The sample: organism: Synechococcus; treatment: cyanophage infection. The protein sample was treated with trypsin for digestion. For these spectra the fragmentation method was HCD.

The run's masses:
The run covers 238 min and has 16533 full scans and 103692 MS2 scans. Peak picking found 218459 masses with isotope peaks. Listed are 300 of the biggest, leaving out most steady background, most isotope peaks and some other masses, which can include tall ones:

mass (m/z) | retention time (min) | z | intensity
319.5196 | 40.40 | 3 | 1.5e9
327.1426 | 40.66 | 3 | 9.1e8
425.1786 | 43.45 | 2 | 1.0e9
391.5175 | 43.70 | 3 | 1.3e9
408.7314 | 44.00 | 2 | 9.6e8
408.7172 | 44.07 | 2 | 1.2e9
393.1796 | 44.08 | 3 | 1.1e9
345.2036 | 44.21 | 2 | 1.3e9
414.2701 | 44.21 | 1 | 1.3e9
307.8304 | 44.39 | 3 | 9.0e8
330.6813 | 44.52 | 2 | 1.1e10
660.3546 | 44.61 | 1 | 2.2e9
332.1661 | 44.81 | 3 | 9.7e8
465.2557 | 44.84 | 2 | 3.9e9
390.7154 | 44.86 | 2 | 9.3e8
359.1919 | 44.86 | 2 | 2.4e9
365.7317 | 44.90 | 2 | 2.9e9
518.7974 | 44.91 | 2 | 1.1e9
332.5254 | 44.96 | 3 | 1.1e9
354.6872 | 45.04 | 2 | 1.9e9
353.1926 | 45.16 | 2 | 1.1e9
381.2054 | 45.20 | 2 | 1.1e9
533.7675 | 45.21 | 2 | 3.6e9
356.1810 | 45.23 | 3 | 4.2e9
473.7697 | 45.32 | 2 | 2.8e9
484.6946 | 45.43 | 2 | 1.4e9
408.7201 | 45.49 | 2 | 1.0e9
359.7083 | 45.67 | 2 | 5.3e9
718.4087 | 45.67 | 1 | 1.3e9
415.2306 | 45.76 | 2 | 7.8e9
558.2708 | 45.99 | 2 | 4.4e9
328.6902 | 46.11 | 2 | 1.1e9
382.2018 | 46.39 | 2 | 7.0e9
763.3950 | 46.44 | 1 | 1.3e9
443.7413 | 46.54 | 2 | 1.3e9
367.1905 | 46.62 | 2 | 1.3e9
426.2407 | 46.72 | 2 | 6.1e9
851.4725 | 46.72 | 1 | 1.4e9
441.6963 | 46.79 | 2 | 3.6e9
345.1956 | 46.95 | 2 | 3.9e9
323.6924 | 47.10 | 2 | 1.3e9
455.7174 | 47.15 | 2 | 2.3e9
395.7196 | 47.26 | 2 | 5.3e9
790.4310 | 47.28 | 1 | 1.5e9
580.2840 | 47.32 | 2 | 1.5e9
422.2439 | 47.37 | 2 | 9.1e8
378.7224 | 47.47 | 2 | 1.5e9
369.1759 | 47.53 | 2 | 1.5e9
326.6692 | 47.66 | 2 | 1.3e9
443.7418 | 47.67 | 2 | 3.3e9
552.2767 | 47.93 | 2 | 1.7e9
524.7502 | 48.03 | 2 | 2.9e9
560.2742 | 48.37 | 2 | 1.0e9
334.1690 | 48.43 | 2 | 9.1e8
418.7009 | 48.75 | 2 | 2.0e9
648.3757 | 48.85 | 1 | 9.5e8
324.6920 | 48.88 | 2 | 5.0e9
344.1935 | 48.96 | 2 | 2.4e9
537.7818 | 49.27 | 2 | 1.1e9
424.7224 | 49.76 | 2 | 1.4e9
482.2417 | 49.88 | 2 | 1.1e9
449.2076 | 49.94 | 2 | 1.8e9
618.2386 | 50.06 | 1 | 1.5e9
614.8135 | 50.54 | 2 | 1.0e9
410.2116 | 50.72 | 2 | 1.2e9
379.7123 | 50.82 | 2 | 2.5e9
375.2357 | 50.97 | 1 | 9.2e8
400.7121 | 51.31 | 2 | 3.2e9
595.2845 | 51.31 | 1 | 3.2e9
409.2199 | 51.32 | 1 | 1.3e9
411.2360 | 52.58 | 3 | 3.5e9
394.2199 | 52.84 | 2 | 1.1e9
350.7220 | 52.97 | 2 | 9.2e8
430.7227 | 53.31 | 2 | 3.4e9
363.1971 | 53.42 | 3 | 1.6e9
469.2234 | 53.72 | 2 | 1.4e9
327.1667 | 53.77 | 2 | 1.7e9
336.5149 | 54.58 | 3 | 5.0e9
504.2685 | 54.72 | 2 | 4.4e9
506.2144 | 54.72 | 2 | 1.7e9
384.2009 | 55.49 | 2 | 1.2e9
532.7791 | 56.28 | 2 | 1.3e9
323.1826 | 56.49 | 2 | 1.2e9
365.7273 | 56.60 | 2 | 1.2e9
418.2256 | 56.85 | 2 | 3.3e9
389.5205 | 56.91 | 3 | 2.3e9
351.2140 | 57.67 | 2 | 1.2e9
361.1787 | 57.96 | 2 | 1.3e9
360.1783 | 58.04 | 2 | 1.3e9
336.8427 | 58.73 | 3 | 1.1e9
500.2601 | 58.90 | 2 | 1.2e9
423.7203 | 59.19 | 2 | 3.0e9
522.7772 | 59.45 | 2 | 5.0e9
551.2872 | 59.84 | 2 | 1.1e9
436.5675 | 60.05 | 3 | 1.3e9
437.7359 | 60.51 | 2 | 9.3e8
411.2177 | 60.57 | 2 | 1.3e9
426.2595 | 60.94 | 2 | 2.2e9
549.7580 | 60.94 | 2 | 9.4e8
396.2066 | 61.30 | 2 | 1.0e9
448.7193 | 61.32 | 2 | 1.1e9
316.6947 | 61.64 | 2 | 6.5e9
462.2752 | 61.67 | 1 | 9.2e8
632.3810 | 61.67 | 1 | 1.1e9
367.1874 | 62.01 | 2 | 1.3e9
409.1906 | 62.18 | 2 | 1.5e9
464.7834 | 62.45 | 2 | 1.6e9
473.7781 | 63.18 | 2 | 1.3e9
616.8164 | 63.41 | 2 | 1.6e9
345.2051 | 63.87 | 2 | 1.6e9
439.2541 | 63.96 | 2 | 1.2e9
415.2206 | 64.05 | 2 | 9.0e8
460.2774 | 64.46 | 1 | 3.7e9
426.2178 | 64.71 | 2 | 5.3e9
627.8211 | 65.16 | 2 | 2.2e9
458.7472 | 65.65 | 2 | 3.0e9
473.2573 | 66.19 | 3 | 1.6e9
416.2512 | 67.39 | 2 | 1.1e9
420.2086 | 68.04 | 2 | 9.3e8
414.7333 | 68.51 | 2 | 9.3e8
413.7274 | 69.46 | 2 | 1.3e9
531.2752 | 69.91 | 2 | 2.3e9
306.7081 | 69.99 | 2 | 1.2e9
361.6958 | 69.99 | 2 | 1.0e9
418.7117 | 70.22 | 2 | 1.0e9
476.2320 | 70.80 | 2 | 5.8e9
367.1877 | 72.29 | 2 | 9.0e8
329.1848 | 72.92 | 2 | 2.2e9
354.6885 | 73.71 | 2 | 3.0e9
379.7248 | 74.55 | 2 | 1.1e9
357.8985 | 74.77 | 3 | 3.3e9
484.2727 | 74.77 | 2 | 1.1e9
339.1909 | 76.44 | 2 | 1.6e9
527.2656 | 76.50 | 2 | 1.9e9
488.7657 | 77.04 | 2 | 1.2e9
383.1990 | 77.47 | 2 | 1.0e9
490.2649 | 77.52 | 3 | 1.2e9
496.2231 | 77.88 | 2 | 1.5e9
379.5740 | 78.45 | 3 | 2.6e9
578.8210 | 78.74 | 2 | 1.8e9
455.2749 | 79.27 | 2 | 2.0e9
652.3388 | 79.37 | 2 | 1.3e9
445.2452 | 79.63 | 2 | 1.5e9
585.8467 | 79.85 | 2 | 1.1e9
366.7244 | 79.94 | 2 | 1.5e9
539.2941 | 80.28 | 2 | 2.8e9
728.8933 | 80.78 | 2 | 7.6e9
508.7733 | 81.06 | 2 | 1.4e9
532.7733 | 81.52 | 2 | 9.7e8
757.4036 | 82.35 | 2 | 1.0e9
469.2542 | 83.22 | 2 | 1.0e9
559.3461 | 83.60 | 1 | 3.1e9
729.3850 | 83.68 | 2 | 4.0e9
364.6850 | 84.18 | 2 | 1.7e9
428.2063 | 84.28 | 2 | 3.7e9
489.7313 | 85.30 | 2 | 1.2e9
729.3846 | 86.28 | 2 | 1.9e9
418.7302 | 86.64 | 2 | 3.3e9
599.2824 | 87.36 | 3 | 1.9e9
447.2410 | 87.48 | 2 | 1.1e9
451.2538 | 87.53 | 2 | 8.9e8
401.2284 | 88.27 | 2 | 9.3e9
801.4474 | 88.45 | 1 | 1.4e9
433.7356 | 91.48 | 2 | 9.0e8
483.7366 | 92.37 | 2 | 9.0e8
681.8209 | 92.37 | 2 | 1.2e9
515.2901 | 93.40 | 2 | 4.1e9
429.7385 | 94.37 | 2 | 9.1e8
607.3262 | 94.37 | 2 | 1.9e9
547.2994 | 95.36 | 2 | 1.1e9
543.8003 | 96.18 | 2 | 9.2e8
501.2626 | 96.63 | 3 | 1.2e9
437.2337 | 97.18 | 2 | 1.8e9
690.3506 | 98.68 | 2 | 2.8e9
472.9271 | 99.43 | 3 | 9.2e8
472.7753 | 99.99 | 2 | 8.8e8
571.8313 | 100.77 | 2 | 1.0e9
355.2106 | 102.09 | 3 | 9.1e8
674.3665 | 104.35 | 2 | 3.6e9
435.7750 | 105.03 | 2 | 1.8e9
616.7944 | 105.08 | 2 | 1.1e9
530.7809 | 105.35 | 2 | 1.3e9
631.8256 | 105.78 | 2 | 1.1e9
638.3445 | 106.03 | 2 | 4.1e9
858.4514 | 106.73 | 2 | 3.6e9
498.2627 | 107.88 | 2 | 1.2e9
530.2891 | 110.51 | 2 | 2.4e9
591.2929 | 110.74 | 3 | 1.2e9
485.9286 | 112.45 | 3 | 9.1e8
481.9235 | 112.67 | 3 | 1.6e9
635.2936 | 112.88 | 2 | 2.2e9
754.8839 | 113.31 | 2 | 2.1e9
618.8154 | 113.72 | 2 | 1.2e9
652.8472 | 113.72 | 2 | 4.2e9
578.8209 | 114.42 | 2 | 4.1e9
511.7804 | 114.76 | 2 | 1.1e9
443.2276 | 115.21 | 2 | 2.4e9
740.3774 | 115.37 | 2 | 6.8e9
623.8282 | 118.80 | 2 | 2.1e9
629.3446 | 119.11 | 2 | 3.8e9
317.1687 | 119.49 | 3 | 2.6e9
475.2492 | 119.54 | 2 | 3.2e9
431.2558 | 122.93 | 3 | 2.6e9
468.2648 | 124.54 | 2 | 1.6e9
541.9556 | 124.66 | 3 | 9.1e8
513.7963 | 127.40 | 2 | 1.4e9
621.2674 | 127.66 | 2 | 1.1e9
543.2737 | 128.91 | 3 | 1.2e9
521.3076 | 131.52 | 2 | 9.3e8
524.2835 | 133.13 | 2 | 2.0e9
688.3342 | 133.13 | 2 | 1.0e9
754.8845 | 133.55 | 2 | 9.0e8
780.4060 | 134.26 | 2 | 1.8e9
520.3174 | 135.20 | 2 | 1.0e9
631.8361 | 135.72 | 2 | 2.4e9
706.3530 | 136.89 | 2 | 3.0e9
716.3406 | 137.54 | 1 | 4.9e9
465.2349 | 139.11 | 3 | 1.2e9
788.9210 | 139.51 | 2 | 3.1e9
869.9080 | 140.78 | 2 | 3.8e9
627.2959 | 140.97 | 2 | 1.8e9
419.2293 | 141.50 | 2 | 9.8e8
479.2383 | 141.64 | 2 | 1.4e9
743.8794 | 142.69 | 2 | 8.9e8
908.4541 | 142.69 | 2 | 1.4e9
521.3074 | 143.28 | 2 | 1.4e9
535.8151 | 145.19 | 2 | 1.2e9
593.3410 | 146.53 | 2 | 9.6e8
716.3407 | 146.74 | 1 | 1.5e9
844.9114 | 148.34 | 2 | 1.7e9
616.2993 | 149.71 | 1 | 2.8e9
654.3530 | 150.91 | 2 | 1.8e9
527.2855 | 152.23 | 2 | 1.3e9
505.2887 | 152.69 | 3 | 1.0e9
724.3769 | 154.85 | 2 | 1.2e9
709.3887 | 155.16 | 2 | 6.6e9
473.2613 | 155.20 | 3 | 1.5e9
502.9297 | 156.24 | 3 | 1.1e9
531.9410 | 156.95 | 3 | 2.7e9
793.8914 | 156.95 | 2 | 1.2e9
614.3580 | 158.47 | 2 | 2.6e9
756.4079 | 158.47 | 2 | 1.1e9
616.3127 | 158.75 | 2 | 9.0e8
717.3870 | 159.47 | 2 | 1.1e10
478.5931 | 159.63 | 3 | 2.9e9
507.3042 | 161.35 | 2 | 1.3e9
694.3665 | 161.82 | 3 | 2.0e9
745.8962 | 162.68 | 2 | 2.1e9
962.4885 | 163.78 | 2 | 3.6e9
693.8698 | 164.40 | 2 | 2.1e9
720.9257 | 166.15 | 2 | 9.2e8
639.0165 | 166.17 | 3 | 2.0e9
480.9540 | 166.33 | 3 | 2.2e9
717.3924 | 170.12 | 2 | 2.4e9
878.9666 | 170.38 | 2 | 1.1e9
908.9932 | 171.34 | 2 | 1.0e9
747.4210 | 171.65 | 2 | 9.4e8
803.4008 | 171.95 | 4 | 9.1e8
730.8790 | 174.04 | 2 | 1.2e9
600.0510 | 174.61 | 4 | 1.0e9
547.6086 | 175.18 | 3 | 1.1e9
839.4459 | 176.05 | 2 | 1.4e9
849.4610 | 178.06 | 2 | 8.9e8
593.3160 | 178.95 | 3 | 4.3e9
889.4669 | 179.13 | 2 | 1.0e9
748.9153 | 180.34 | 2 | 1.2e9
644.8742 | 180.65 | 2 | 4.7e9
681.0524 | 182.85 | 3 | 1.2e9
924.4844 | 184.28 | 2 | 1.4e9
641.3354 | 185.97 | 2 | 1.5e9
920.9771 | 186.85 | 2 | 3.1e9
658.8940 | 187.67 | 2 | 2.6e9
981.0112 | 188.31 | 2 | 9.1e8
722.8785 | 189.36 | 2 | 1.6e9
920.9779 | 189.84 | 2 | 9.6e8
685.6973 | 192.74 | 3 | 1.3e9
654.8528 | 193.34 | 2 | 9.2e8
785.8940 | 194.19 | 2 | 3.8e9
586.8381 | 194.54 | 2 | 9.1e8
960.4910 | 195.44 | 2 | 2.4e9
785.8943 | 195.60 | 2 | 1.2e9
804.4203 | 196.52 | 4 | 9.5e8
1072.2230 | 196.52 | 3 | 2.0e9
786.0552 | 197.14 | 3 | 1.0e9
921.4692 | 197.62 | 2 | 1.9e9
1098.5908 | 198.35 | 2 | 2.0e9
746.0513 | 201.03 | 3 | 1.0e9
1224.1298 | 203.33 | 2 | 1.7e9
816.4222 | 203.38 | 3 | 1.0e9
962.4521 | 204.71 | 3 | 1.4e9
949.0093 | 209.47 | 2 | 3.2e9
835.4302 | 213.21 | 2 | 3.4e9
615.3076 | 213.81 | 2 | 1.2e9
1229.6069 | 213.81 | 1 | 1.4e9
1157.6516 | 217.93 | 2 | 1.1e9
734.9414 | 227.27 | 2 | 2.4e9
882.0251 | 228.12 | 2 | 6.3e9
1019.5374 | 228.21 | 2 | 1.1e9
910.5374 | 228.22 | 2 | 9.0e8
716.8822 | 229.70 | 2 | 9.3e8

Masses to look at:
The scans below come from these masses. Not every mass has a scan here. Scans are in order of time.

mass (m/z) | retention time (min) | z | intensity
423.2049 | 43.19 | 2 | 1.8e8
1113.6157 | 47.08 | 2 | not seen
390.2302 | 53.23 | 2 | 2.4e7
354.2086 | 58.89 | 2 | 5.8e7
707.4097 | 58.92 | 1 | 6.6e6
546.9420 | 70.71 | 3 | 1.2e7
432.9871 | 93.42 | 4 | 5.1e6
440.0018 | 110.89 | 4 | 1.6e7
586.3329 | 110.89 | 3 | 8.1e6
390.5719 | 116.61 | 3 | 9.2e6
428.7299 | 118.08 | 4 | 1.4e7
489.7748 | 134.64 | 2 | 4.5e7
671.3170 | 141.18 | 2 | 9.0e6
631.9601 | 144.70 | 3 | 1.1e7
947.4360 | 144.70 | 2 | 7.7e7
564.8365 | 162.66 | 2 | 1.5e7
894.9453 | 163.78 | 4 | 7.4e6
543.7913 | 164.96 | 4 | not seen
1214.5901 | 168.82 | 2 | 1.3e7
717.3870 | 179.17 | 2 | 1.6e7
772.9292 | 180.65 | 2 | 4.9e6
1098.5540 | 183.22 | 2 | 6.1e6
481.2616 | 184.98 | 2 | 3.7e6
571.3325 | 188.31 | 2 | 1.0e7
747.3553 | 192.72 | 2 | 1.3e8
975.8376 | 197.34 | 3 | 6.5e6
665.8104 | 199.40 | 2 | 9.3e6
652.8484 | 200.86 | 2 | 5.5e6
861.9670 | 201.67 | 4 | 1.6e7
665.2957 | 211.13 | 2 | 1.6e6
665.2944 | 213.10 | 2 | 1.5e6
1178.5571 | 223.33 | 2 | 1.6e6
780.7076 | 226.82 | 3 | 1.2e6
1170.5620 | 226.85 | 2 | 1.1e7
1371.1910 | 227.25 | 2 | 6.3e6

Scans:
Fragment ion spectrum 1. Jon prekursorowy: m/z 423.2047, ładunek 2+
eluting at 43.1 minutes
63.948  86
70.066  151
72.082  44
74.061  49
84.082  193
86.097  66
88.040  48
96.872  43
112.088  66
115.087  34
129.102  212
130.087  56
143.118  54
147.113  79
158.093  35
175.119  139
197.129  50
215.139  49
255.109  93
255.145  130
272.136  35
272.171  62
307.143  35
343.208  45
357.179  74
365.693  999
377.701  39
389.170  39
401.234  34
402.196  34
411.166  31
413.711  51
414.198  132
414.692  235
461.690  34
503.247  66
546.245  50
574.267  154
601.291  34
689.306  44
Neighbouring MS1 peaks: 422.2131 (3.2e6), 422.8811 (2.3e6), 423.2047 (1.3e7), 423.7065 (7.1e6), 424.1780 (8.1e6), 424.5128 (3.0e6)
Sequence: DRAC[+57.0215]APR
Est. probability: 0.90
What each peak is: 70.07 is imm(P), 88.04 is a1, 112.09 is imm(R-NH3), 158.09 is y1-NH3, 175.12 is y1, 255.11 is b2-NH3, 255.15 is y2-NH3, 272.14 is b2, 272.17 is y2, 343.21 is y3, 357.18 is y6-NH3^2, 365.69 is y6^2, 414.20 is prec-H2O^2, 414.69 is prec-NH3^2, 503.25 is y4

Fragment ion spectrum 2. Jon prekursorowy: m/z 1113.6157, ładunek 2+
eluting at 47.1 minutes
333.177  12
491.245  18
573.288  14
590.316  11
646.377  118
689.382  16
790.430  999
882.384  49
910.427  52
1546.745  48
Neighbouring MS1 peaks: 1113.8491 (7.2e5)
Sequence: none found

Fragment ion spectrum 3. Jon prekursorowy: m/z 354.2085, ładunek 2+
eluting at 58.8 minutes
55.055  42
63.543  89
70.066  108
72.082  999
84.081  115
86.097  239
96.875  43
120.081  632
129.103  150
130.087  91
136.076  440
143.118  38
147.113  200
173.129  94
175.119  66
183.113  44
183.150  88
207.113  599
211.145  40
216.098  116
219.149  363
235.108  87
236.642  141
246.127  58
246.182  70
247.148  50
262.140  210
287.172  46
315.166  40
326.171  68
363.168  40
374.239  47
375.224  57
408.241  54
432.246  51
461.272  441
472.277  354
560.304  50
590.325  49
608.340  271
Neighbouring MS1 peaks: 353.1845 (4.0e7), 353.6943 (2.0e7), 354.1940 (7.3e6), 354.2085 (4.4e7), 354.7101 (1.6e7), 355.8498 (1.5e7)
Sequence: VFSGAVK
Est. probability: 0.98
What each peak is: 72.08 is imm(V), 84.08 is imm(K-NH3), 120.08 is imm(F), 129.10 is y1-H2O, 130.09 is y1-NH3, 147.11 is y1, 207.11 is FS-CO internal, 216.10 is SGA internal, 219.15 is a2, 235.11 is FS internal, 246.18 is y2, 247.15 is b2, 315.17 is SGAV internal, 363.17 is FSGA internal, 374.24 is y4, 461.27 is y5, 590.33 is y6-H2O, 608.34 is y6

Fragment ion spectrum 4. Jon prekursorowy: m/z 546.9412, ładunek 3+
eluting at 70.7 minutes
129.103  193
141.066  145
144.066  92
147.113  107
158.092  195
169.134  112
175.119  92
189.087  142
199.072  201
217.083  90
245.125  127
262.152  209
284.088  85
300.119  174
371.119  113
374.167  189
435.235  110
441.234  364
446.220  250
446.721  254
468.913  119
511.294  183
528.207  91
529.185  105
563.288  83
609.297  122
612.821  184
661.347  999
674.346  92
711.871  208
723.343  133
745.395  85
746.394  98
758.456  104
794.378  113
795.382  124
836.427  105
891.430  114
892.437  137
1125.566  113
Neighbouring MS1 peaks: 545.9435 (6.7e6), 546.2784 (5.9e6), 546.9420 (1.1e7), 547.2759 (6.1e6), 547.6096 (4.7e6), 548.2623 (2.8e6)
Sequence: no peptide assigned

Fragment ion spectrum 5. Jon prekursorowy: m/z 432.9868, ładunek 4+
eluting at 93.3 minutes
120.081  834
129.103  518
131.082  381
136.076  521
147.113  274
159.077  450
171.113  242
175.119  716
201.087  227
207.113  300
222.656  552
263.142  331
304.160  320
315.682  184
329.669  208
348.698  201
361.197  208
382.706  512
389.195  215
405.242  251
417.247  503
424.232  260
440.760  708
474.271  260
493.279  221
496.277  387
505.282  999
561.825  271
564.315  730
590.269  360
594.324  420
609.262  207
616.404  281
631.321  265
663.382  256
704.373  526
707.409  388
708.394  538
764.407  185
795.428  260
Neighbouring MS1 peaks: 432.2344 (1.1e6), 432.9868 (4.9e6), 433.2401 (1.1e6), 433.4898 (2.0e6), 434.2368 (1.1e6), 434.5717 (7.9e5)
Sequence: QVHNQLEALHDLRR
Est. probability: 0.99
What each peak is: 175.12 is y1, 222.66 is y3^2, 348.70 is y5^2, 405.24 is y6^2, 440.76 is y7^2, 496.28 is y8-H2O^2, 505.28 is y8^2, 561.83 is y9^2, 590.27 is b5-NH3

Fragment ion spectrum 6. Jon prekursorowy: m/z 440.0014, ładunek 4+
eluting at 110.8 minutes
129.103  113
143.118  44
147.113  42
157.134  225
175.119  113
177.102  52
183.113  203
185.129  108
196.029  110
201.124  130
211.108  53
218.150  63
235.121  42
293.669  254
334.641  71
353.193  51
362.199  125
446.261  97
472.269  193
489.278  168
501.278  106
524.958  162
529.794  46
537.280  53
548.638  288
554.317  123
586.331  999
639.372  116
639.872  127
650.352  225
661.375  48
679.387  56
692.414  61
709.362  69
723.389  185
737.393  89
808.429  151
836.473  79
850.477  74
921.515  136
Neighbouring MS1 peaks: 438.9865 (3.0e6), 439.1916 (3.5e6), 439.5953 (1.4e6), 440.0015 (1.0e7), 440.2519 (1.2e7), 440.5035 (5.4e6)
Sequence: LAASHGITAVIHPGGSLR
Est. probability: 0.99
What each peak is: 157.13 is a2, 175.12 is y1, 183.11 is SL-H2O internal, 185.13 is b2, 201.12 is SL internal, 235.12 is HP internal, 293.67 is y6^2, 353.19 is y7-H2O^2, 362.20 is y7^2, 472.27 is y14^3, 489.28 is y5, 501.28 is y15^3, 524.96 is y16^3, 537.28 is b6, 548.64 is y17^3, 554.32 is y11^2, 586.33 is y6, 639.37 is y13^2, 639.87 is y13^2 13C, 723.39 is y7, 836.47 is y8, 921.52 is b10

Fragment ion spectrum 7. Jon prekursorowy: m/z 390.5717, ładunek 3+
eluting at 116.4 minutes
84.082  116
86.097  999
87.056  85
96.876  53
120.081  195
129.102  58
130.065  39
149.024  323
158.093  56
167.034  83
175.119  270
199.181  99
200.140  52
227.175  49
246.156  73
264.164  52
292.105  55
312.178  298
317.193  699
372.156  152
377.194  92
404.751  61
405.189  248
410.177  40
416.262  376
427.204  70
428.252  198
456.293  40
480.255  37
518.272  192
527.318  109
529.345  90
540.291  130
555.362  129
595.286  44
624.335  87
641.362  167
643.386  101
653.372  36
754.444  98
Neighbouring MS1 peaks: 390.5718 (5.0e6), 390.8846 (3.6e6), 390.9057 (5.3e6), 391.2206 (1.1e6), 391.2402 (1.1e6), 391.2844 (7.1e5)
Sequence: KADLVNLVAAR
Est. probability: 0.99
What each peak is: 84.08 is imm(K-NH3), 86.10 is imm(L/I), 87.06 is imm(N), 158.09 is y1-NH3, 175.12 is y1, 200.14 is b2, 246.16 is y2, 264.16 is b5^2, 312.18 is b6-H2O^2, 317.19 is y3, 416.26 is y4, 428.25 is b4, 527.32 is b5, 529.35 is y5, 624.34 is b6-NH3, 641.36 is b6, 643.39 is y6, 754.44 is b7

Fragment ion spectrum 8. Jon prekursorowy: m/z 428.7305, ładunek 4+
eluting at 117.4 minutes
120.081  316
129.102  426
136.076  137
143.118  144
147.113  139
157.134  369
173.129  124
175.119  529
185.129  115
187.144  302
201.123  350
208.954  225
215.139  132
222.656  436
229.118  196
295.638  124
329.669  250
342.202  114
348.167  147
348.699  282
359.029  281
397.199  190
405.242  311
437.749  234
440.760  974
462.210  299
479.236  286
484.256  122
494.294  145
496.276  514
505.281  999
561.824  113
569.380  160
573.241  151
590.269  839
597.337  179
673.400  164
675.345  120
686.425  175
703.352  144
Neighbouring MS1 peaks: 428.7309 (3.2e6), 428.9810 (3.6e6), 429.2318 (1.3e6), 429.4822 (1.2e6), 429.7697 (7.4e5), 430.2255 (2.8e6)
Compared with scan 5, this peptide measures about 17.03 Da lighter. Recurring here: scan 5's y1, y3^2, y5^2, y6^2, y7^2, y8^2 and y9^2.
Sequence: [-17.0265]-QVHNQLEALHDLRR
Est. probability: 0.99
What each peak is: 157.13 is AL-CO internal, 175.12 is y1, 185.13 is AL internal, 201.12 is DL-CO internal, 222.66 is y3^2, 229.12 is DL internal, 295.64 is b5^2, 348.17 is b3, 348.70 is y5^2, 405.24 is y6^2, 440.76 is y7^2, 462.21 is b4, 479.24 is VHNQ internal, 496.28 is y8-H2O^2, 505.28 is y8^2, 561.82 is y9^2, 573.24 is b5-NH3, 590.27 is b5, 703.35 is b6

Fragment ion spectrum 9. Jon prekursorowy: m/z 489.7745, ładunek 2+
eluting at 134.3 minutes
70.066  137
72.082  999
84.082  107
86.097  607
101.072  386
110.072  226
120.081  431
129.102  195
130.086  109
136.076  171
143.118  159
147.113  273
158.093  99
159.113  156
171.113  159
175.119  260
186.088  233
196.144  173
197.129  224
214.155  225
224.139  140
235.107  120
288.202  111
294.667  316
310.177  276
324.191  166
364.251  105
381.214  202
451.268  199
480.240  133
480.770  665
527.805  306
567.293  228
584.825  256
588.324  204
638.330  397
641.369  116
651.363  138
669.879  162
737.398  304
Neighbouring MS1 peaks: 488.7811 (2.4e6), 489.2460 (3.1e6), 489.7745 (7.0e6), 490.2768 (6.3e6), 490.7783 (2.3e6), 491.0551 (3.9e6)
Sequence: QLVAWAYK
Est. probability: 0.99
What each peak is: 72.08 is imm(V), 84.08 is imm(K-NH3), 86.10 is imm(L/I), 101.07 is a1, 129.10 is y1-H2O, 130.09 is y1-NH3, 136.08 is imm(Y), 143.12 is VA-CO internal, 147.11 is y1, 171.11 is VA internal, 214.16 is a2, 224.14 is b2-H2O, 235.11 is AY internal, 310.18 is y2, 324.19 is b3-NH3, 381.21 is y3, 480.77 is prec-H2O^2, 567.29 is y4, 638.33 is y5, 651.36 is b6-H2O, 737.40 is y6

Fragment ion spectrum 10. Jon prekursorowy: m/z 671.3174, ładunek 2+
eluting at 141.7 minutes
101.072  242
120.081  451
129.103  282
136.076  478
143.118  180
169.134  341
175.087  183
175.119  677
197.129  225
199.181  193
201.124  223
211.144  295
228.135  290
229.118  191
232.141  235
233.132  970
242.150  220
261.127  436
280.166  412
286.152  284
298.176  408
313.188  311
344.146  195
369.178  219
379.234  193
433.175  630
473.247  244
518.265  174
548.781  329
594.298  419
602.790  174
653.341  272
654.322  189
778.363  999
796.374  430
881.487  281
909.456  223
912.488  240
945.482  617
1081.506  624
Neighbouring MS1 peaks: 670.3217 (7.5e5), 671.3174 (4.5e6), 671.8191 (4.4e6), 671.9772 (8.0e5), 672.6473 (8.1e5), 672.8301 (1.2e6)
Sequence: M[+15.9949]LGDLW[+15.9949]SFQGR
Est. probability: 0.90
What each peak is: 101.07 is imm(Q), 120.08 is imm(F), 175.12 is y1, 197.13 is b2-CH4SO, 201.12 is DL-CO internal, 229.12 is DL internal, 232.14 is y2, 233.13 is a2, 261.13 is b2, 369.18 is b4-CH4SO, 433.18 is b4, 594.30 is y5, 778.36 is y6-H2O, 796.37 is y6, 909.46 is y7, 1081.51 is y9

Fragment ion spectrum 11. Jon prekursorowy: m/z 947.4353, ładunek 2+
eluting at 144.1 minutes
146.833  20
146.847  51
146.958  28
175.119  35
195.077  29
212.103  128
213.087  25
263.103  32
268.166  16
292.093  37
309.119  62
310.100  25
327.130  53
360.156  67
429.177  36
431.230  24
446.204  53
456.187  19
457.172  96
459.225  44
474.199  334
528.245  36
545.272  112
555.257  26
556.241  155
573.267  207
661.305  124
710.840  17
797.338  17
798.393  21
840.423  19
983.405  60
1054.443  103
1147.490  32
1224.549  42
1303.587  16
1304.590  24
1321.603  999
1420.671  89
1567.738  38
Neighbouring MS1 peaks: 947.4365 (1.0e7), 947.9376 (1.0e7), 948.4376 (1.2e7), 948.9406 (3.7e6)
Sequence: NPDFVPGIAGENETYDR
Est. probability: 0.99
What each peak is: 175.12 is y1, 195.08 is b2-NH3, 212.10 is b2, 213.09 is PD internal, 263.10 is DF internal, 268.17 is PGI internal, 309.12 is b3-H2O, 310.10 is b3-NH3, 327.13 is b3, 360.16 is PDF internal, 446.20 is a4, 456.19 is b4-H2O, 457.17 is b4-NH3, 459.23 is PDFV internal, 474.20 is b4, 545.27 is a5, 555.26 is b5-H2O, 556.24 is b5-NH3, 573.27 is b5, 661.31 is y12^2, 710.84 is y13^2, 797.34 is y6, 840.42 is b8, 983.41 is y8, 1054.44 is y9, 1224.55 is y11, 1303.59 is y12-H2O, 1304.59 is y12-H2O 13C, 1321.60 is y12, 1420.67 is y13, 1567.74 is y14

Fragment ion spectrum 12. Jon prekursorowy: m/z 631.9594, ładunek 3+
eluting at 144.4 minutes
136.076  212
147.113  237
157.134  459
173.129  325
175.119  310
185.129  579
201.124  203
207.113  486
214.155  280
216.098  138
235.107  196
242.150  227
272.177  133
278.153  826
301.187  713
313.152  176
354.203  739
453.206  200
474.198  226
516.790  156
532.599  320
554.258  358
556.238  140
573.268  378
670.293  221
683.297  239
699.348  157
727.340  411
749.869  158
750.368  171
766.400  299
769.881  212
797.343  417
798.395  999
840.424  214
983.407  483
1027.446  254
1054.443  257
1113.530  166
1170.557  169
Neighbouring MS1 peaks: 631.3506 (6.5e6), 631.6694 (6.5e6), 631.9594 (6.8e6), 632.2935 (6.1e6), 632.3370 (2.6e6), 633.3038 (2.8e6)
The same neutral mass as scan 11, in a different charge state and at about the same time. The peaks in common include that scan's b4, b5, b8, y1, y6, y8 and y9.
Sequence: NPDFVPGIAGENETYDR
Est. probability: 0.99
What each peak is: 136.08 is imm(Y), 175.12 is y1, 242.15 is GIA internal, 453.21 is y3, 474.20 is b4, 554.26 is y4, 556.24 is b5-NH3, 573.27 is b5, 683.30 is y5, 699.35 is a7, 727.34 is b7, 797.34 is y6, 840.42 is b8, 983.41 is y8, 1054.44 is y9

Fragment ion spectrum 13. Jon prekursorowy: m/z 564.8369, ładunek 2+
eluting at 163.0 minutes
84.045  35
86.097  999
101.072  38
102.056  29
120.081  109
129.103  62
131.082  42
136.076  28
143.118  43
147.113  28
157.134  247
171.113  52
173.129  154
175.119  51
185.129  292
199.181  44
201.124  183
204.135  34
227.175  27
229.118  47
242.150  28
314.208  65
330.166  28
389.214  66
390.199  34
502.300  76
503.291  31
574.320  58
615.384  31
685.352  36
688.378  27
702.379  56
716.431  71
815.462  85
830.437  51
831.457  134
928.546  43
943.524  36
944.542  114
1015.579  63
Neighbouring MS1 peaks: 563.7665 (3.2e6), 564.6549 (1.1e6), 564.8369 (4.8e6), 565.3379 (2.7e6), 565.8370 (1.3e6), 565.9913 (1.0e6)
Sequence: IAIDTILNQK
Est. probability: 0.90
Competing matches: IAIDTIINQK 0.10
What each peak is for the first candidate: 84.05 is imm(Q-NH3), 86.10 is imm(L/I), 101.07 is imm(Q), 129.10 is y1-H2O, 147.11 is y1, 157.13 is a2, 185.13 is b2, 199.18 is IL-CO internal, 201.12 is ID-CO internal, 227.18 is IL internal, 229.12 is ID internal, 330.17 is IDT internal, 389.21 is y3, 502.30 is y4, 615.38 is y5, 716.43 is y6, 831.46 is y7, 944.54 is y8, 1015.58 is y9

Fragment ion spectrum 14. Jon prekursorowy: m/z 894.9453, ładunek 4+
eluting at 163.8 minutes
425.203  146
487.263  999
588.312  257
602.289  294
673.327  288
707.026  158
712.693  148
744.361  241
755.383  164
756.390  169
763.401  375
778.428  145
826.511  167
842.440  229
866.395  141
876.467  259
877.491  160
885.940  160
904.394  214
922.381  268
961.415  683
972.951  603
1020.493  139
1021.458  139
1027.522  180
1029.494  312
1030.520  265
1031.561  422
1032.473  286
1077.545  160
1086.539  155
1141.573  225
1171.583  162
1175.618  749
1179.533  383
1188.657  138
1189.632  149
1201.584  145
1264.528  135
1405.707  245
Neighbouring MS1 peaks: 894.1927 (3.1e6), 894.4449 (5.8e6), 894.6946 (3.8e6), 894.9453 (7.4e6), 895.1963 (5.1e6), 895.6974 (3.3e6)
Sequence: QVTAFNQGKDPVKADLPDGATQLFAGC[+57.0215]AADPQSR isolated at M+3
Est. probability: 0.90
What each peak is: 487.26 is y4, 602.29 is y5, 673.33 is y6, 744.36 is y7, 904.39 is y8, 961.42 is y9, 1077.55 is b21^2, 1141.57 is b22^2

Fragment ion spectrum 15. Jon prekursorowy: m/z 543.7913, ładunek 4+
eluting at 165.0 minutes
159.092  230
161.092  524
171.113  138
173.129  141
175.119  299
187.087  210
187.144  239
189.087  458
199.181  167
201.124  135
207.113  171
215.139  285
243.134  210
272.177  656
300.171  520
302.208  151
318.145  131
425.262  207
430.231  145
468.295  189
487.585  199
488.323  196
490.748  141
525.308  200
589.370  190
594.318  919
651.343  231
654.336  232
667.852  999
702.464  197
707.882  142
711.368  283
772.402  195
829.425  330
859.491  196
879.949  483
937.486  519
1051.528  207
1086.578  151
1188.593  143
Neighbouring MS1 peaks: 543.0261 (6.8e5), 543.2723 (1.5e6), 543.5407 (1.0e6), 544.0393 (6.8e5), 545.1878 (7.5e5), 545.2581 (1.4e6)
Sequence: LWITNEIIHNPSVNDHLR isolated at M+1
Est. probability: 0.99
What each peak is: 159.09 is imm(W), 175.12 is y1, 272.18 is a2, 300.17 is b2, 425.26 is y3, 651.34 is y11^2, 654.34 is y5, 707.88 is y12^2, 772.40 is y13^2, 829.43 is y14^2, 879.95 is y15^2, 937.49 is y8, 1051.53 is y9, 1188.59 is y10

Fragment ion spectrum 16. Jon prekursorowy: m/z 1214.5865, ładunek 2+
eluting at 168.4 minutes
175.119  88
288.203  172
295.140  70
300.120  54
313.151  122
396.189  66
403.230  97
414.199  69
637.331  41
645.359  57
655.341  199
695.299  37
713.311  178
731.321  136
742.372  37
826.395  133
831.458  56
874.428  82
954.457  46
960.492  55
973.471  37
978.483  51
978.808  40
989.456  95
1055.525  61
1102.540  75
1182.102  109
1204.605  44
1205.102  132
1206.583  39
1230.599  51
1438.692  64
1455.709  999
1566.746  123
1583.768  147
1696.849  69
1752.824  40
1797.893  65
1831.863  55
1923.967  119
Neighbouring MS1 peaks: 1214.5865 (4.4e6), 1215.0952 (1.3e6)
Sequence: FVDVTISGADFTDVPM[+15.9949]RGDQLK isolated at M+1
Est. probability: 0.60
Competing matches: EC[+57.0215]PMRFVAYDLLERSGTDIR 0.15
What each peak is for the first candidate: 954.46 is b18-NH3^2, 960.49 is y8, 1182.10 is prec-CH4SO^2, 1205.10 is prec-H2O^2, 1752.82 is y16

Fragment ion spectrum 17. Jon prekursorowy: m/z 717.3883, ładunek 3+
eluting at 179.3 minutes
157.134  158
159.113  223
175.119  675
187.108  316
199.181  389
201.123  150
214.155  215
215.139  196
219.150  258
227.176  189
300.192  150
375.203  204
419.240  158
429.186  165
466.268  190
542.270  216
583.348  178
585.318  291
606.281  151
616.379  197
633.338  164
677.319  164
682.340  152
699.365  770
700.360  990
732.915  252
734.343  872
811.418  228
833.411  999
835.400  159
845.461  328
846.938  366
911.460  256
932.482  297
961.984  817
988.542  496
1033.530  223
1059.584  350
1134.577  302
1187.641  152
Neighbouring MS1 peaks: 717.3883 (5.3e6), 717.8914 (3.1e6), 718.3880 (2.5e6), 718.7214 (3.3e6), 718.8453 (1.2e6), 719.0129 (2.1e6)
Sequence: LLTEAYENRDEVALIPFR isolated at M+1
Est. probability: 0.90
What each peak is: 175.12 is y1, 199.18 is a2, 227.18 is b2, 419.24 is y3, 811.42 is y13^2, 846.94 is y14^2, 911.46 is y15^2, 961.98 is y16^2, 1059.58 is y9

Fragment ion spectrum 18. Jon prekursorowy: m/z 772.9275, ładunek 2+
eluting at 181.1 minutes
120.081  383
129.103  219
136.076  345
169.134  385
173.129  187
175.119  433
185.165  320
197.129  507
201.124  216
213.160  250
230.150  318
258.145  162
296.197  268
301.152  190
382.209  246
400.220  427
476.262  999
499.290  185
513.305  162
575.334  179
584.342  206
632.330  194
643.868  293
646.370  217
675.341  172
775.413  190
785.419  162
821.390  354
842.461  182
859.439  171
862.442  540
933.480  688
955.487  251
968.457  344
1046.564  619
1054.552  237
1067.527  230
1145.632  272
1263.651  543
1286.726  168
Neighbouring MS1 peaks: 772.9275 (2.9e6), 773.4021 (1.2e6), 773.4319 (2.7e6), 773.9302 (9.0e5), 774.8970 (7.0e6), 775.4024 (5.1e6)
Sequence: VSAAAVLASEAVPGFR
Est. probability: 0.99
What each peak is: 120.08 is imm(F), 169.13 is VP-CO internal, 175.12 is y1, 185.17 is VL-CO internal, 197.13 is VP internal, 213.16 is VL internal, 230.15 is a3, 258.15 is b3, 301.15 is SAAA internal, 382.21 is b5-H2O, 400.22 is b5, 476.26 is y4, 499.29 is b6, 575.33 is y5, 646.37 is y6, 775.41 is y7, 862.44 is y8, 933.48 is y9, 1046.56 is y10, 1145.63 is y11

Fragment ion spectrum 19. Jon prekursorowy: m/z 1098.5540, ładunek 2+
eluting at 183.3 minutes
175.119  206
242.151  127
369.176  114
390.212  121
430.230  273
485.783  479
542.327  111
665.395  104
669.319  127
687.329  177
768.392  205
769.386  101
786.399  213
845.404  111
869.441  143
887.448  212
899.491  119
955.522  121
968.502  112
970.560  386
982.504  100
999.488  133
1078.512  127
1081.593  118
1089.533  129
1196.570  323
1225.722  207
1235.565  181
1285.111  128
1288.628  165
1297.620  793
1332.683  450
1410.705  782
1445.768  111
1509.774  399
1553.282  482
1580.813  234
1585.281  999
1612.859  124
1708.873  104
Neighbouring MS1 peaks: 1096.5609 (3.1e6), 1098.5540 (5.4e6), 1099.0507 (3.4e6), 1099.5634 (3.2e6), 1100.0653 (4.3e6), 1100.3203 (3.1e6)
Sequence: GETVTQAVITVPAYFNDSQR
Est. probability: 0.90
What each peak is: 175.12 is y1, 369.18 is b4-H2O, 390.21 is y3, 430.23 is TVTQ internal, 669.32 is b7-H2O, 687.33 is b7, 768.39 is b8-H2O, 786.40 is b8, 899.49 is b9, 1081.59 is b11-H2O, 1196.57 is y10, 1297.62 is y11, 1410.71 is y12, 1509.77 is y13, 1580.81 is y14, 1708.87 is y15

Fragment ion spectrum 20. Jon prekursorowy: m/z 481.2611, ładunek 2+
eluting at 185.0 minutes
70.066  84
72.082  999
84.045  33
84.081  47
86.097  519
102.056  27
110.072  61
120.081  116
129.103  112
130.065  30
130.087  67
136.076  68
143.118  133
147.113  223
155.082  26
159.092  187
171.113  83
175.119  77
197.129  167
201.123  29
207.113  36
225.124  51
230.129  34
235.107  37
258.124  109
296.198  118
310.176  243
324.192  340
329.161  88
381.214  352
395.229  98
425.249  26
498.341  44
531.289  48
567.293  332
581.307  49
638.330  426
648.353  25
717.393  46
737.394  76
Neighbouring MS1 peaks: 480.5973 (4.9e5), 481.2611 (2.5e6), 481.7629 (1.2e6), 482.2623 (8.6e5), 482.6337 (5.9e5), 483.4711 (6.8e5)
Against scan 9, this peptide measures about 17.03 Da lighter. Recurring here: that scan's y1, y2, y3, y4, y5 and y6.
Sequence: [-17.0265]-QLVAWAYK
Est. probability: 0.99
What each peak is: 72.08 is imm(V), 84.05 is a1, 84.08 is imm(K-NH3), 86.10 is imm(L/I), 129.10 is y1-H2O, 130.09 is y1-NH3, 136.08 is imm(Y), 143.12 is VA-CO internal, 147.11 is y1, 159.09 is imm(W), 171.11 is VA internal, 197.13 is a2, 207.11 is b2-H2O, 225.12 is b2, 230.13 is AW-CO internal, 235.11 is AY internal, 258.12 is AW internal, 296.20 is a3, 310.18 is y2, 324.19 is b3, 329.16 is AWA internal, 381.21 is y3, 395.23 is b4, 567.29 is y4, 581.31 is b5, 638.33 is y5, 737.39 is y6

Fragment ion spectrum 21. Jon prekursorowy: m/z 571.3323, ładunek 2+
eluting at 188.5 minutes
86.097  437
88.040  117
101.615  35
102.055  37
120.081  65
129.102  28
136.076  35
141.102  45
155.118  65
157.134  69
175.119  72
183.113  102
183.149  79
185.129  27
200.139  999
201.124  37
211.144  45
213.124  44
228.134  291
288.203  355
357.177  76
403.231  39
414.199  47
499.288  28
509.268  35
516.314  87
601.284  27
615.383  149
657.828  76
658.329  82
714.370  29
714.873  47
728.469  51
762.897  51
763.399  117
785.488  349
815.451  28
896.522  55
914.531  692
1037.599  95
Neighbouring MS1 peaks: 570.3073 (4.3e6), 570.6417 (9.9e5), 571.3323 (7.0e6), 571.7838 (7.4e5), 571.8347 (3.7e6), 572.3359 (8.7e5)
Sequence: NIEGLVLDLR
Est. probability: 0.99
What each peak is: 86.10 is imm(L/I), 88.04 is imm(D), 102.06 is imm(E), 175.12 is y1, 200.14 is a2, 228.13 is b2, 288.20 is y2, 357.18 is b3, 403.23 is y3, 414.20 is b4, 499.29 is y4-NH3, 509.27 is b5-H2O, 516.31 is y4, 615.38 is y5, 728.47 is y6, 785.49 is y7, 896.52 is y8-H2O, 914.53 is y8

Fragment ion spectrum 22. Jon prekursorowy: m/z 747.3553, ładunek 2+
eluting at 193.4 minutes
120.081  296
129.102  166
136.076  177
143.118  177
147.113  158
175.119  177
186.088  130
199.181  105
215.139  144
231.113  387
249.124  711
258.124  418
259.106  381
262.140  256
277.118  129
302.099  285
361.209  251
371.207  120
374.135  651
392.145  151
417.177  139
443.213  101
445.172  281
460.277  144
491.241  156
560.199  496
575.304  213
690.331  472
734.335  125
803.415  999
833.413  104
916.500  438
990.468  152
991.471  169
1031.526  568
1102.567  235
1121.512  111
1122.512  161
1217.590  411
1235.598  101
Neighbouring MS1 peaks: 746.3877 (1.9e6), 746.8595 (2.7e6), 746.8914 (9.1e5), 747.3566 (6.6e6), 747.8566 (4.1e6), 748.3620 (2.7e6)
Sequence: AWLMGDIVDGVC[+57.0215]R isolated at M+2
Est. probability: 0.65
What each peak is: 175.12 is y1, 258.12 is b2, 371.21 is b3, 491.24 is y4, 990.47 is y9, 991.47 is y9 13C, 1121.51 is y10, 1122.51 is y10 13C

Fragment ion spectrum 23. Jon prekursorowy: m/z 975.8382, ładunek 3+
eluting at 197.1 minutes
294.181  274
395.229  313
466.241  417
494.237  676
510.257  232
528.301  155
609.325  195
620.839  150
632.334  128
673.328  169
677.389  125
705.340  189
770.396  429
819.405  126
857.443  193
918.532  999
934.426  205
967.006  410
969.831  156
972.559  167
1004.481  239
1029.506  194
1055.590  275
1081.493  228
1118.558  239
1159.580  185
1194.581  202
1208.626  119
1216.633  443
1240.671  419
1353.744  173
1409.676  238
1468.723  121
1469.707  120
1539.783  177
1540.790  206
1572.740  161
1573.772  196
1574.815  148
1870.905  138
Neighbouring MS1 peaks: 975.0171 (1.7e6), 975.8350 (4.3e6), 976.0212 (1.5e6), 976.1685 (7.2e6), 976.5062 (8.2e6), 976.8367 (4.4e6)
Sequence: VAADHPEVDFLSAGYLGQHPLVVDTFK
Est. probability: 0.90
What each peak is: 294.18 is y2, 395.23 is y3, 466.24 is a5, 494.24 is b5, 510.26 is y4, 528.30 is y9^2, 609.33 is y5, 620.84 is y11^2, 677.39 is y12^2, 705.34 is b14^2, 819.41 is b8, 857.44 is y16-H2O^2, 918.53 is y8, 934.43 is b9, 969.83 is prec-H2O^3, 1004.48 is b19^2, 1055.59 is y9, 1081.49 is b10, 1159.58 is y21-NH3^2, 1194.58 is b11, 1208.63 is b23^2, 1216.63 is y22^2, 1240.67 is y11, 1353.74 is y12, 1409.68 is b14, 1572.74 is b15, 1870.91 is b18

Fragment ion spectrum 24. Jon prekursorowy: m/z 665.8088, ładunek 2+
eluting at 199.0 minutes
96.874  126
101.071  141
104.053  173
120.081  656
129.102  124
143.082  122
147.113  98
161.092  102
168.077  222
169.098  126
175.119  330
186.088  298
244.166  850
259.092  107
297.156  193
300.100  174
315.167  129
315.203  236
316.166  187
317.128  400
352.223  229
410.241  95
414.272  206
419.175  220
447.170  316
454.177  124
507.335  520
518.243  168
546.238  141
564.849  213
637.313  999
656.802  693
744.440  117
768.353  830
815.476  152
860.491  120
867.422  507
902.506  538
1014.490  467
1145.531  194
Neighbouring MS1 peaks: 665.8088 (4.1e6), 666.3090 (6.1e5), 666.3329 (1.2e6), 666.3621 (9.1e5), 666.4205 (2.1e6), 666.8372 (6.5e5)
Sequence: QGMFVMPFMSR
Est. probability: 0.99
What each peak is: 101.07 is a1, 104.05 is imm(M), 120.08 is imm(F), 168.08 is b2-H2O, 175.12 is y1, 186.09 is b2, 300.10 is b3-NH3, 317.13 is b3, 447.17 is b4-NH3, 546.24 is b5-NH3, 637.31 is y5, 656.80 is prec-H2O^2, 768.35 is y6, 867.42 is y7, 1014.49 is y8, 1145.53 is y9

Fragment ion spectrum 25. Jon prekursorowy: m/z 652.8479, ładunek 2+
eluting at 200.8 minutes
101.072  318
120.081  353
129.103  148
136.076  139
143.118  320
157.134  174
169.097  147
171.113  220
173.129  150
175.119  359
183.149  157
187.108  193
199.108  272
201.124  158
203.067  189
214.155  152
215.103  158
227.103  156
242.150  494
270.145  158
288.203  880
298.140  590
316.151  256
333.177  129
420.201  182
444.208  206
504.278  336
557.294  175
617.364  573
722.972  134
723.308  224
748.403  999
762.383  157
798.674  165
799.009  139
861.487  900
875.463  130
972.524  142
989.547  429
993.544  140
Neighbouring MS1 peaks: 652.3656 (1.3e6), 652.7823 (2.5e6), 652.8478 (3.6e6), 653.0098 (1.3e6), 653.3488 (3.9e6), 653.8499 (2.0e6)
Sequence: DSLQLMLTDLR
Est. probability: 0.99
What each peak is: 101.07 is imm(Q), 173.13 is SL-CO internal, 175.12 is y1, 201.12 is SL internal, 203.07 is b2, 214.16 is LQ-CO internal, 242.15 is LQ internal, 288.20 is y2, 298.14 is b3-H2O, 316.15 is b3, 444.21 is b4, 504.28 is y4, 557.29 is b5, 617.36 is y5, 748.40 is y6, 861.49 is y7, 972.52 is y8-NH3, 989.55 is y8

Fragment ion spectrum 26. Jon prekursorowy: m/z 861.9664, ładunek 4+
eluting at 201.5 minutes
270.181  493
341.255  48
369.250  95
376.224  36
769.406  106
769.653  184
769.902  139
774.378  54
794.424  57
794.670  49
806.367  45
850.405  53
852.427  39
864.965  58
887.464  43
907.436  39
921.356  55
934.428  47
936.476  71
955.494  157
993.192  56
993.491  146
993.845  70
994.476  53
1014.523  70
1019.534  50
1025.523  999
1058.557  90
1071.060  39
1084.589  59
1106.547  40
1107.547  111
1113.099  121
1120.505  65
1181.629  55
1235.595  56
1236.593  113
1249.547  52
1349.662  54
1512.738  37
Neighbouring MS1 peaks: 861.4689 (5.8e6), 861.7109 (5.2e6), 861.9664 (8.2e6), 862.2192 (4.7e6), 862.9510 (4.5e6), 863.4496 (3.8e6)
Sequence: GVIVPLGSTEQHGPTGAIGTDALTAEAVALEVGRR isolated at M+2
Est. probability: 0.90
What each peak is: 270.18 is b3, 341.26 is a4, 369.25 is b4, 864.97 is y17^2, 936.48 is y28^3, 955.49 is y29^3, 993.19 is y30^3, 1058.56 is y32^3, 1084.59 is y22^2, 1113.10 is y23^2, 1181.63 is y24^2

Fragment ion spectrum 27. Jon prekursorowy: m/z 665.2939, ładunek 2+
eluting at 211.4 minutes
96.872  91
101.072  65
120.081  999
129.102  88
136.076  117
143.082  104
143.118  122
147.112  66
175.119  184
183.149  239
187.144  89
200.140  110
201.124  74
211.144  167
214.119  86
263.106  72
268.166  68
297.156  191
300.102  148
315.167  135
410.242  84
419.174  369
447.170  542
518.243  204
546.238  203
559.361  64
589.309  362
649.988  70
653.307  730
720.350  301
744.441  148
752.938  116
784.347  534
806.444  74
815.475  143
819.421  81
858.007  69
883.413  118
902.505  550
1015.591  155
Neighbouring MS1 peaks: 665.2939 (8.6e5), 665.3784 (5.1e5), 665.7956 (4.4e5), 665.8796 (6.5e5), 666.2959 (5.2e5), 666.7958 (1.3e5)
Sequence: [-17.0265]-QGMFVMPFM[+15.9949]SR
Est. probability: 0.99
What each peak is: 101.07 is imm(Q), 120.08 is imm(F), 175.12 is y1, 300.10 is b3, 419.17 is a4, 447.17 is b4, 518.24 is a5, 546.24 is b5, 589.31 is y5-CH4SO, 653.31 is y5, 720.35 is y6-CH4SO, 784.35 is y6, 819.42 is y7-CH4SO, 883.41 is y7

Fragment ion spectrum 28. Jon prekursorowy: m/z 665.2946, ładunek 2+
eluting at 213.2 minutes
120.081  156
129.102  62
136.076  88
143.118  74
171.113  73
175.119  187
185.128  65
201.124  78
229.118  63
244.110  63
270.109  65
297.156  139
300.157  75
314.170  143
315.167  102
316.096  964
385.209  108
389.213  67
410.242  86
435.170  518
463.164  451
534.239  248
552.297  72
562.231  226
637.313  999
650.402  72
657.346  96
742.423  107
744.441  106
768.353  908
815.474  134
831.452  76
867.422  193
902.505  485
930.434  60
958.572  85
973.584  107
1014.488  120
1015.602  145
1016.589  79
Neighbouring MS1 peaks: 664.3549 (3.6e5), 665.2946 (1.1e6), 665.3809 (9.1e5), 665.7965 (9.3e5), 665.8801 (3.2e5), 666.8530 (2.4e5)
Relative to scan 24, this peptide measures about 1.03 Da lighter. Recurring here: scan 24's y1, y5, y6, y7 and y8. Moved by the same mass: scan 24's b3 to 316.10.
Sequence: [-17.0265]-QGM[+15.9949]FVMPFMSR
Est. probability: 0.99
What each peak is: 120.08 is imm(F), 175.12 is y1, 316.10 is b3, 435.17 is a4, 463.16 is b4, 534.24 is a5, 562.23 is b5, 637.31 is y5, 768.35 is y6, 867.42 is y7, 1014.49 is y8
Likely interfering peptide: AAATISANASAIIR, 2+, precursor 665.38. Ions: 315.17 is b4, 744.44 is y7, 815.47 is y8, 902.51 is y9

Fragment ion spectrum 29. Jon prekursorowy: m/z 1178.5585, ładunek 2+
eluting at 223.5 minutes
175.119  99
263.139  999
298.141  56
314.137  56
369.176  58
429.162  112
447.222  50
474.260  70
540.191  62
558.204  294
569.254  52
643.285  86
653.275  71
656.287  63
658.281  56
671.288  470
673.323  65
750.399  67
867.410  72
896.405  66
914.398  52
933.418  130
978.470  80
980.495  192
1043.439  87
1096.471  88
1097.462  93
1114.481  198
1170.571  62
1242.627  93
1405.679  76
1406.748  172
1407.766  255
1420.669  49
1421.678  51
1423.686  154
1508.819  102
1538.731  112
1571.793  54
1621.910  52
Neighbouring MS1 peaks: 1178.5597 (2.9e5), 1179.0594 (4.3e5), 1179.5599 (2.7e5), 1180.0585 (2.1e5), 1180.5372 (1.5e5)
Sequence: AEPEAASW[+15.9949]NAAPLVPDTDEIPF
Est. probability: 0.40
What each peak is: 263.14 is y2, 298.14 is b3, 314.14 is PDT internal, 369.18 is PEAA internal, 429.16 is PDTD internal, 558.20 is PDTDE internal, 569.25 is b6, 656.29 is b7, 658.28 is PEAASW[+15.9949] internal, 671.29 is PDTDEI internal, 933.42 is y8, 1043.44 is b10, 1096.47 is b11-H2O, 1097.46 is b11-NH3, 1114.48 is b11, 1242.63 is y11, 1405.68 is b14-H2O, 1423.69 is b14

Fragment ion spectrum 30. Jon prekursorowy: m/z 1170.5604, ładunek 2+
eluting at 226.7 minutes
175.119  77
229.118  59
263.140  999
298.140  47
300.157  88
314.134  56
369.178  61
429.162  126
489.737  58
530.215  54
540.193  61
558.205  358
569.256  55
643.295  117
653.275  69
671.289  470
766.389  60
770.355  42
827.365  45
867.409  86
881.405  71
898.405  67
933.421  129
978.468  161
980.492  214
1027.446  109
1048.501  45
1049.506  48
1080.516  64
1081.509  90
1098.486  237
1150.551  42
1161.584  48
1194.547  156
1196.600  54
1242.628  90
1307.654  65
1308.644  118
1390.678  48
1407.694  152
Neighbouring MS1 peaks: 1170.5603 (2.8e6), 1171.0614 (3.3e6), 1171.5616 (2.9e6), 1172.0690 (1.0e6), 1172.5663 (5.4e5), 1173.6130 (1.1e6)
Sequence: AEPEAASWNAAPLVPDTDEIPF
Est. probability: 0.90
What each peak is: 263.14 is y2, 298.14 is b3, 314.13 is PDT internal, 369.18 is PEAA internal, 429.16 is PDTD internal, 558.21 is PDTDE internal, 569.26 is b6, 671.29 is PDTDEI internal, 933.42 is y8, 1027.45 is b10, 1098.49 is b11, 1242.63 is y11, 1390.68 is b14-NH3, 1407.69 is b14

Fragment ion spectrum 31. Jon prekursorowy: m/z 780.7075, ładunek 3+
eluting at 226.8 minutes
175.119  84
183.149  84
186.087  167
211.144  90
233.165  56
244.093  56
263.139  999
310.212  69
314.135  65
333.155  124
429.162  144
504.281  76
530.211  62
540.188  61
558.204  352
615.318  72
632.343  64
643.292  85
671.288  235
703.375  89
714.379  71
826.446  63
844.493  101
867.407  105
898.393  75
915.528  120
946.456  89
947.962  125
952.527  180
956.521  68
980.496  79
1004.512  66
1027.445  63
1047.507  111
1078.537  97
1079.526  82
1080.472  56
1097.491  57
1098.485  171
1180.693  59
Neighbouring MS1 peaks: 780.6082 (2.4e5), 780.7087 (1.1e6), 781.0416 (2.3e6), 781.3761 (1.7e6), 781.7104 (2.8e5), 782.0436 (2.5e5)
Same neutral mass as scan 30, in a different charge state and at about the same time. Shared peaks include that scan's b10, b11 and y2.
Sequence: AEPEAASWNAAPLVPDTDEIPF
Est. probability: 0.60
What each peak is: 263.14 is y2, 310.21 is PLV internal, 314.14 is PDT internal, 429.16 is PDTD internal, 558.20 is PDTDE internal, 671.29 is PDTDEI internal, 1027.45 is b10, 1080.47 is b11-H2O, 1098.49 is b11

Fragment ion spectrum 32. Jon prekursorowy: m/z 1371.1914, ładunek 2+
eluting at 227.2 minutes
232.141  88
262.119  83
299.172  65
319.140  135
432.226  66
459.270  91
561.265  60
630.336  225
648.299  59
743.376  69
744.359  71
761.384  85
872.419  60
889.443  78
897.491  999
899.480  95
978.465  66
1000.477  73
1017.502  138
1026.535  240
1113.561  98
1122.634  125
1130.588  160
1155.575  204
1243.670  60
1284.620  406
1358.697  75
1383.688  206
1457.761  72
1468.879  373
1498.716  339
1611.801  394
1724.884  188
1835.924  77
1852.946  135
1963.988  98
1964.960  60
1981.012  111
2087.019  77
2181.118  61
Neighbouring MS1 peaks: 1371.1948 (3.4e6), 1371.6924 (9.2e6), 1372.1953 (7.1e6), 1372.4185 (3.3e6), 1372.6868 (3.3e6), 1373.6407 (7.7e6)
Sequence: NFGIESLQQILDVEEEPGLGNGGLGR
Est. probability: 0.99
What each peak is: 232.14 is y2, 262.12 is b2, 319.14 is b3, 432.23 is b4, 459.27 is y5, 561.27 is b5, 630.34 is y7, 648.30 is b6, 743.38 is b7-H2O, 744.36 is b7-NH3, 761.38 is b7, 872.42 is b8-NH3, 889.44 is b8, 897.49 is y10, 1000.48 is b9-NH3, 1017.50 is b9, 1026.54 is y11, 1113.56 is b10-NH3, 1130.59 is b10, 1155.58 is y12, 1243.67 is b11, 1284.62 is y13, 1358.70 is b12, 1383.69 is y14, 1457.76 is b13, 1498.72 is y15, 1611.80 is y16, 1724.88 is y17, 1835.92 is y18-NH3, 1852.95 is y18, 1963.99 is y19-NH3, 1981.01 is y19, 2181.12 is y21

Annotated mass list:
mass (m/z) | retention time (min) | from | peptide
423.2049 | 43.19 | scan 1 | DRAC[+57.0215]APR
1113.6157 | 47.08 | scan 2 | unlabelled
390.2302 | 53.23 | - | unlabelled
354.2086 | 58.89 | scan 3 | VFSGAVK
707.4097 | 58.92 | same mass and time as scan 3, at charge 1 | VFSGAVK
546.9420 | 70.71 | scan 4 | unlabelled
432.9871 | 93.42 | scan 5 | QVHNQLEALHDLRR
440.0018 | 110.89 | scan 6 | LAASHGITAVIHPGGSLR
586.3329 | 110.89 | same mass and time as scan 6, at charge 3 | LAASHGITAVIHPGGSLR
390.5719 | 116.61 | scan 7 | KADLVNLVAAR
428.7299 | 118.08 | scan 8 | [-17.0265]-QVHNQLEALHDLRR
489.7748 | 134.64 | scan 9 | QLVAWAYK
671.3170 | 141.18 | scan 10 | M[+15.9949]LGDLW[+15.9949]SFQGR
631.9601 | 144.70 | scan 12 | NPDFVPGIAGENETYDR
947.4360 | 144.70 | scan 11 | NPDFVPGIAGENETYDR
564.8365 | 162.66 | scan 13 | IAIDTILNQK
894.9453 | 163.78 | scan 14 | QVTAFNQGKDPVKADLPDGATQLFAGC[+57.0215]AADPQSR isolated at M+3
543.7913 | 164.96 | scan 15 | LWITNEIIHNPSVNDHLR isolated at M+1
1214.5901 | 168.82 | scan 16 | FVDVTISGADFTDVPM[+15.9949]RGDQLK isolated at M+1 (uncertain)
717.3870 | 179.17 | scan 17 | LLTEAYENRDEVALIPFR isolated at M+1
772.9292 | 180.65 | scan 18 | VSAAAVLASEAVPGFR
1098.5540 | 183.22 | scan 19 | GETVTQAVITVPAYFNDSQR
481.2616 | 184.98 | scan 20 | [-17.0265]-QLVAWAYK
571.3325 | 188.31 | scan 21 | NIEGLVLDLR
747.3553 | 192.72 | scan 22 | AWLMGDIVDGVC[+57.0215]R isolated at M+2 (uncertain)
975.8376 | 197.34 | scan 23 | VAADHPEVDFLSAGYLGQHPLVVDTFK
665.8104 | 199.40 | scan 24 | QGMFVMPFMSR
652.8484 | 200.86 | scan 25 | DSLQLMLTDLR
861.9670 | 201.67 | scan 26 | GVIVPLGSTEQHGPTGAIGTDALTAEAVALEVGRR isolated at M+2
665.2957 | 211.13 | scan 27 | [-17.0265]-QGMFVMPFM[+15.9949]SR
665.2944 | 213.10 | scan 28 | [-17.0265]-QGM[+15.9949]FVMPFMSR
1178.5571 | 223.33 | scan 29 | AEPEAASW[+15.9949]NAAPLVPDTDEIPF (only a guess)
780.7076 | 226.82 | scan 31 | AEPEAASWNAAPLVPDTDEIPF (uncertain)
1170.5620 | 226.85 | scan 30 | AEPEAASWNAAPLVPDTDEIPF
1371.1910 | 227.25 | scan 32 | NFGIESLQQILDVEEEPGLGNGGLGR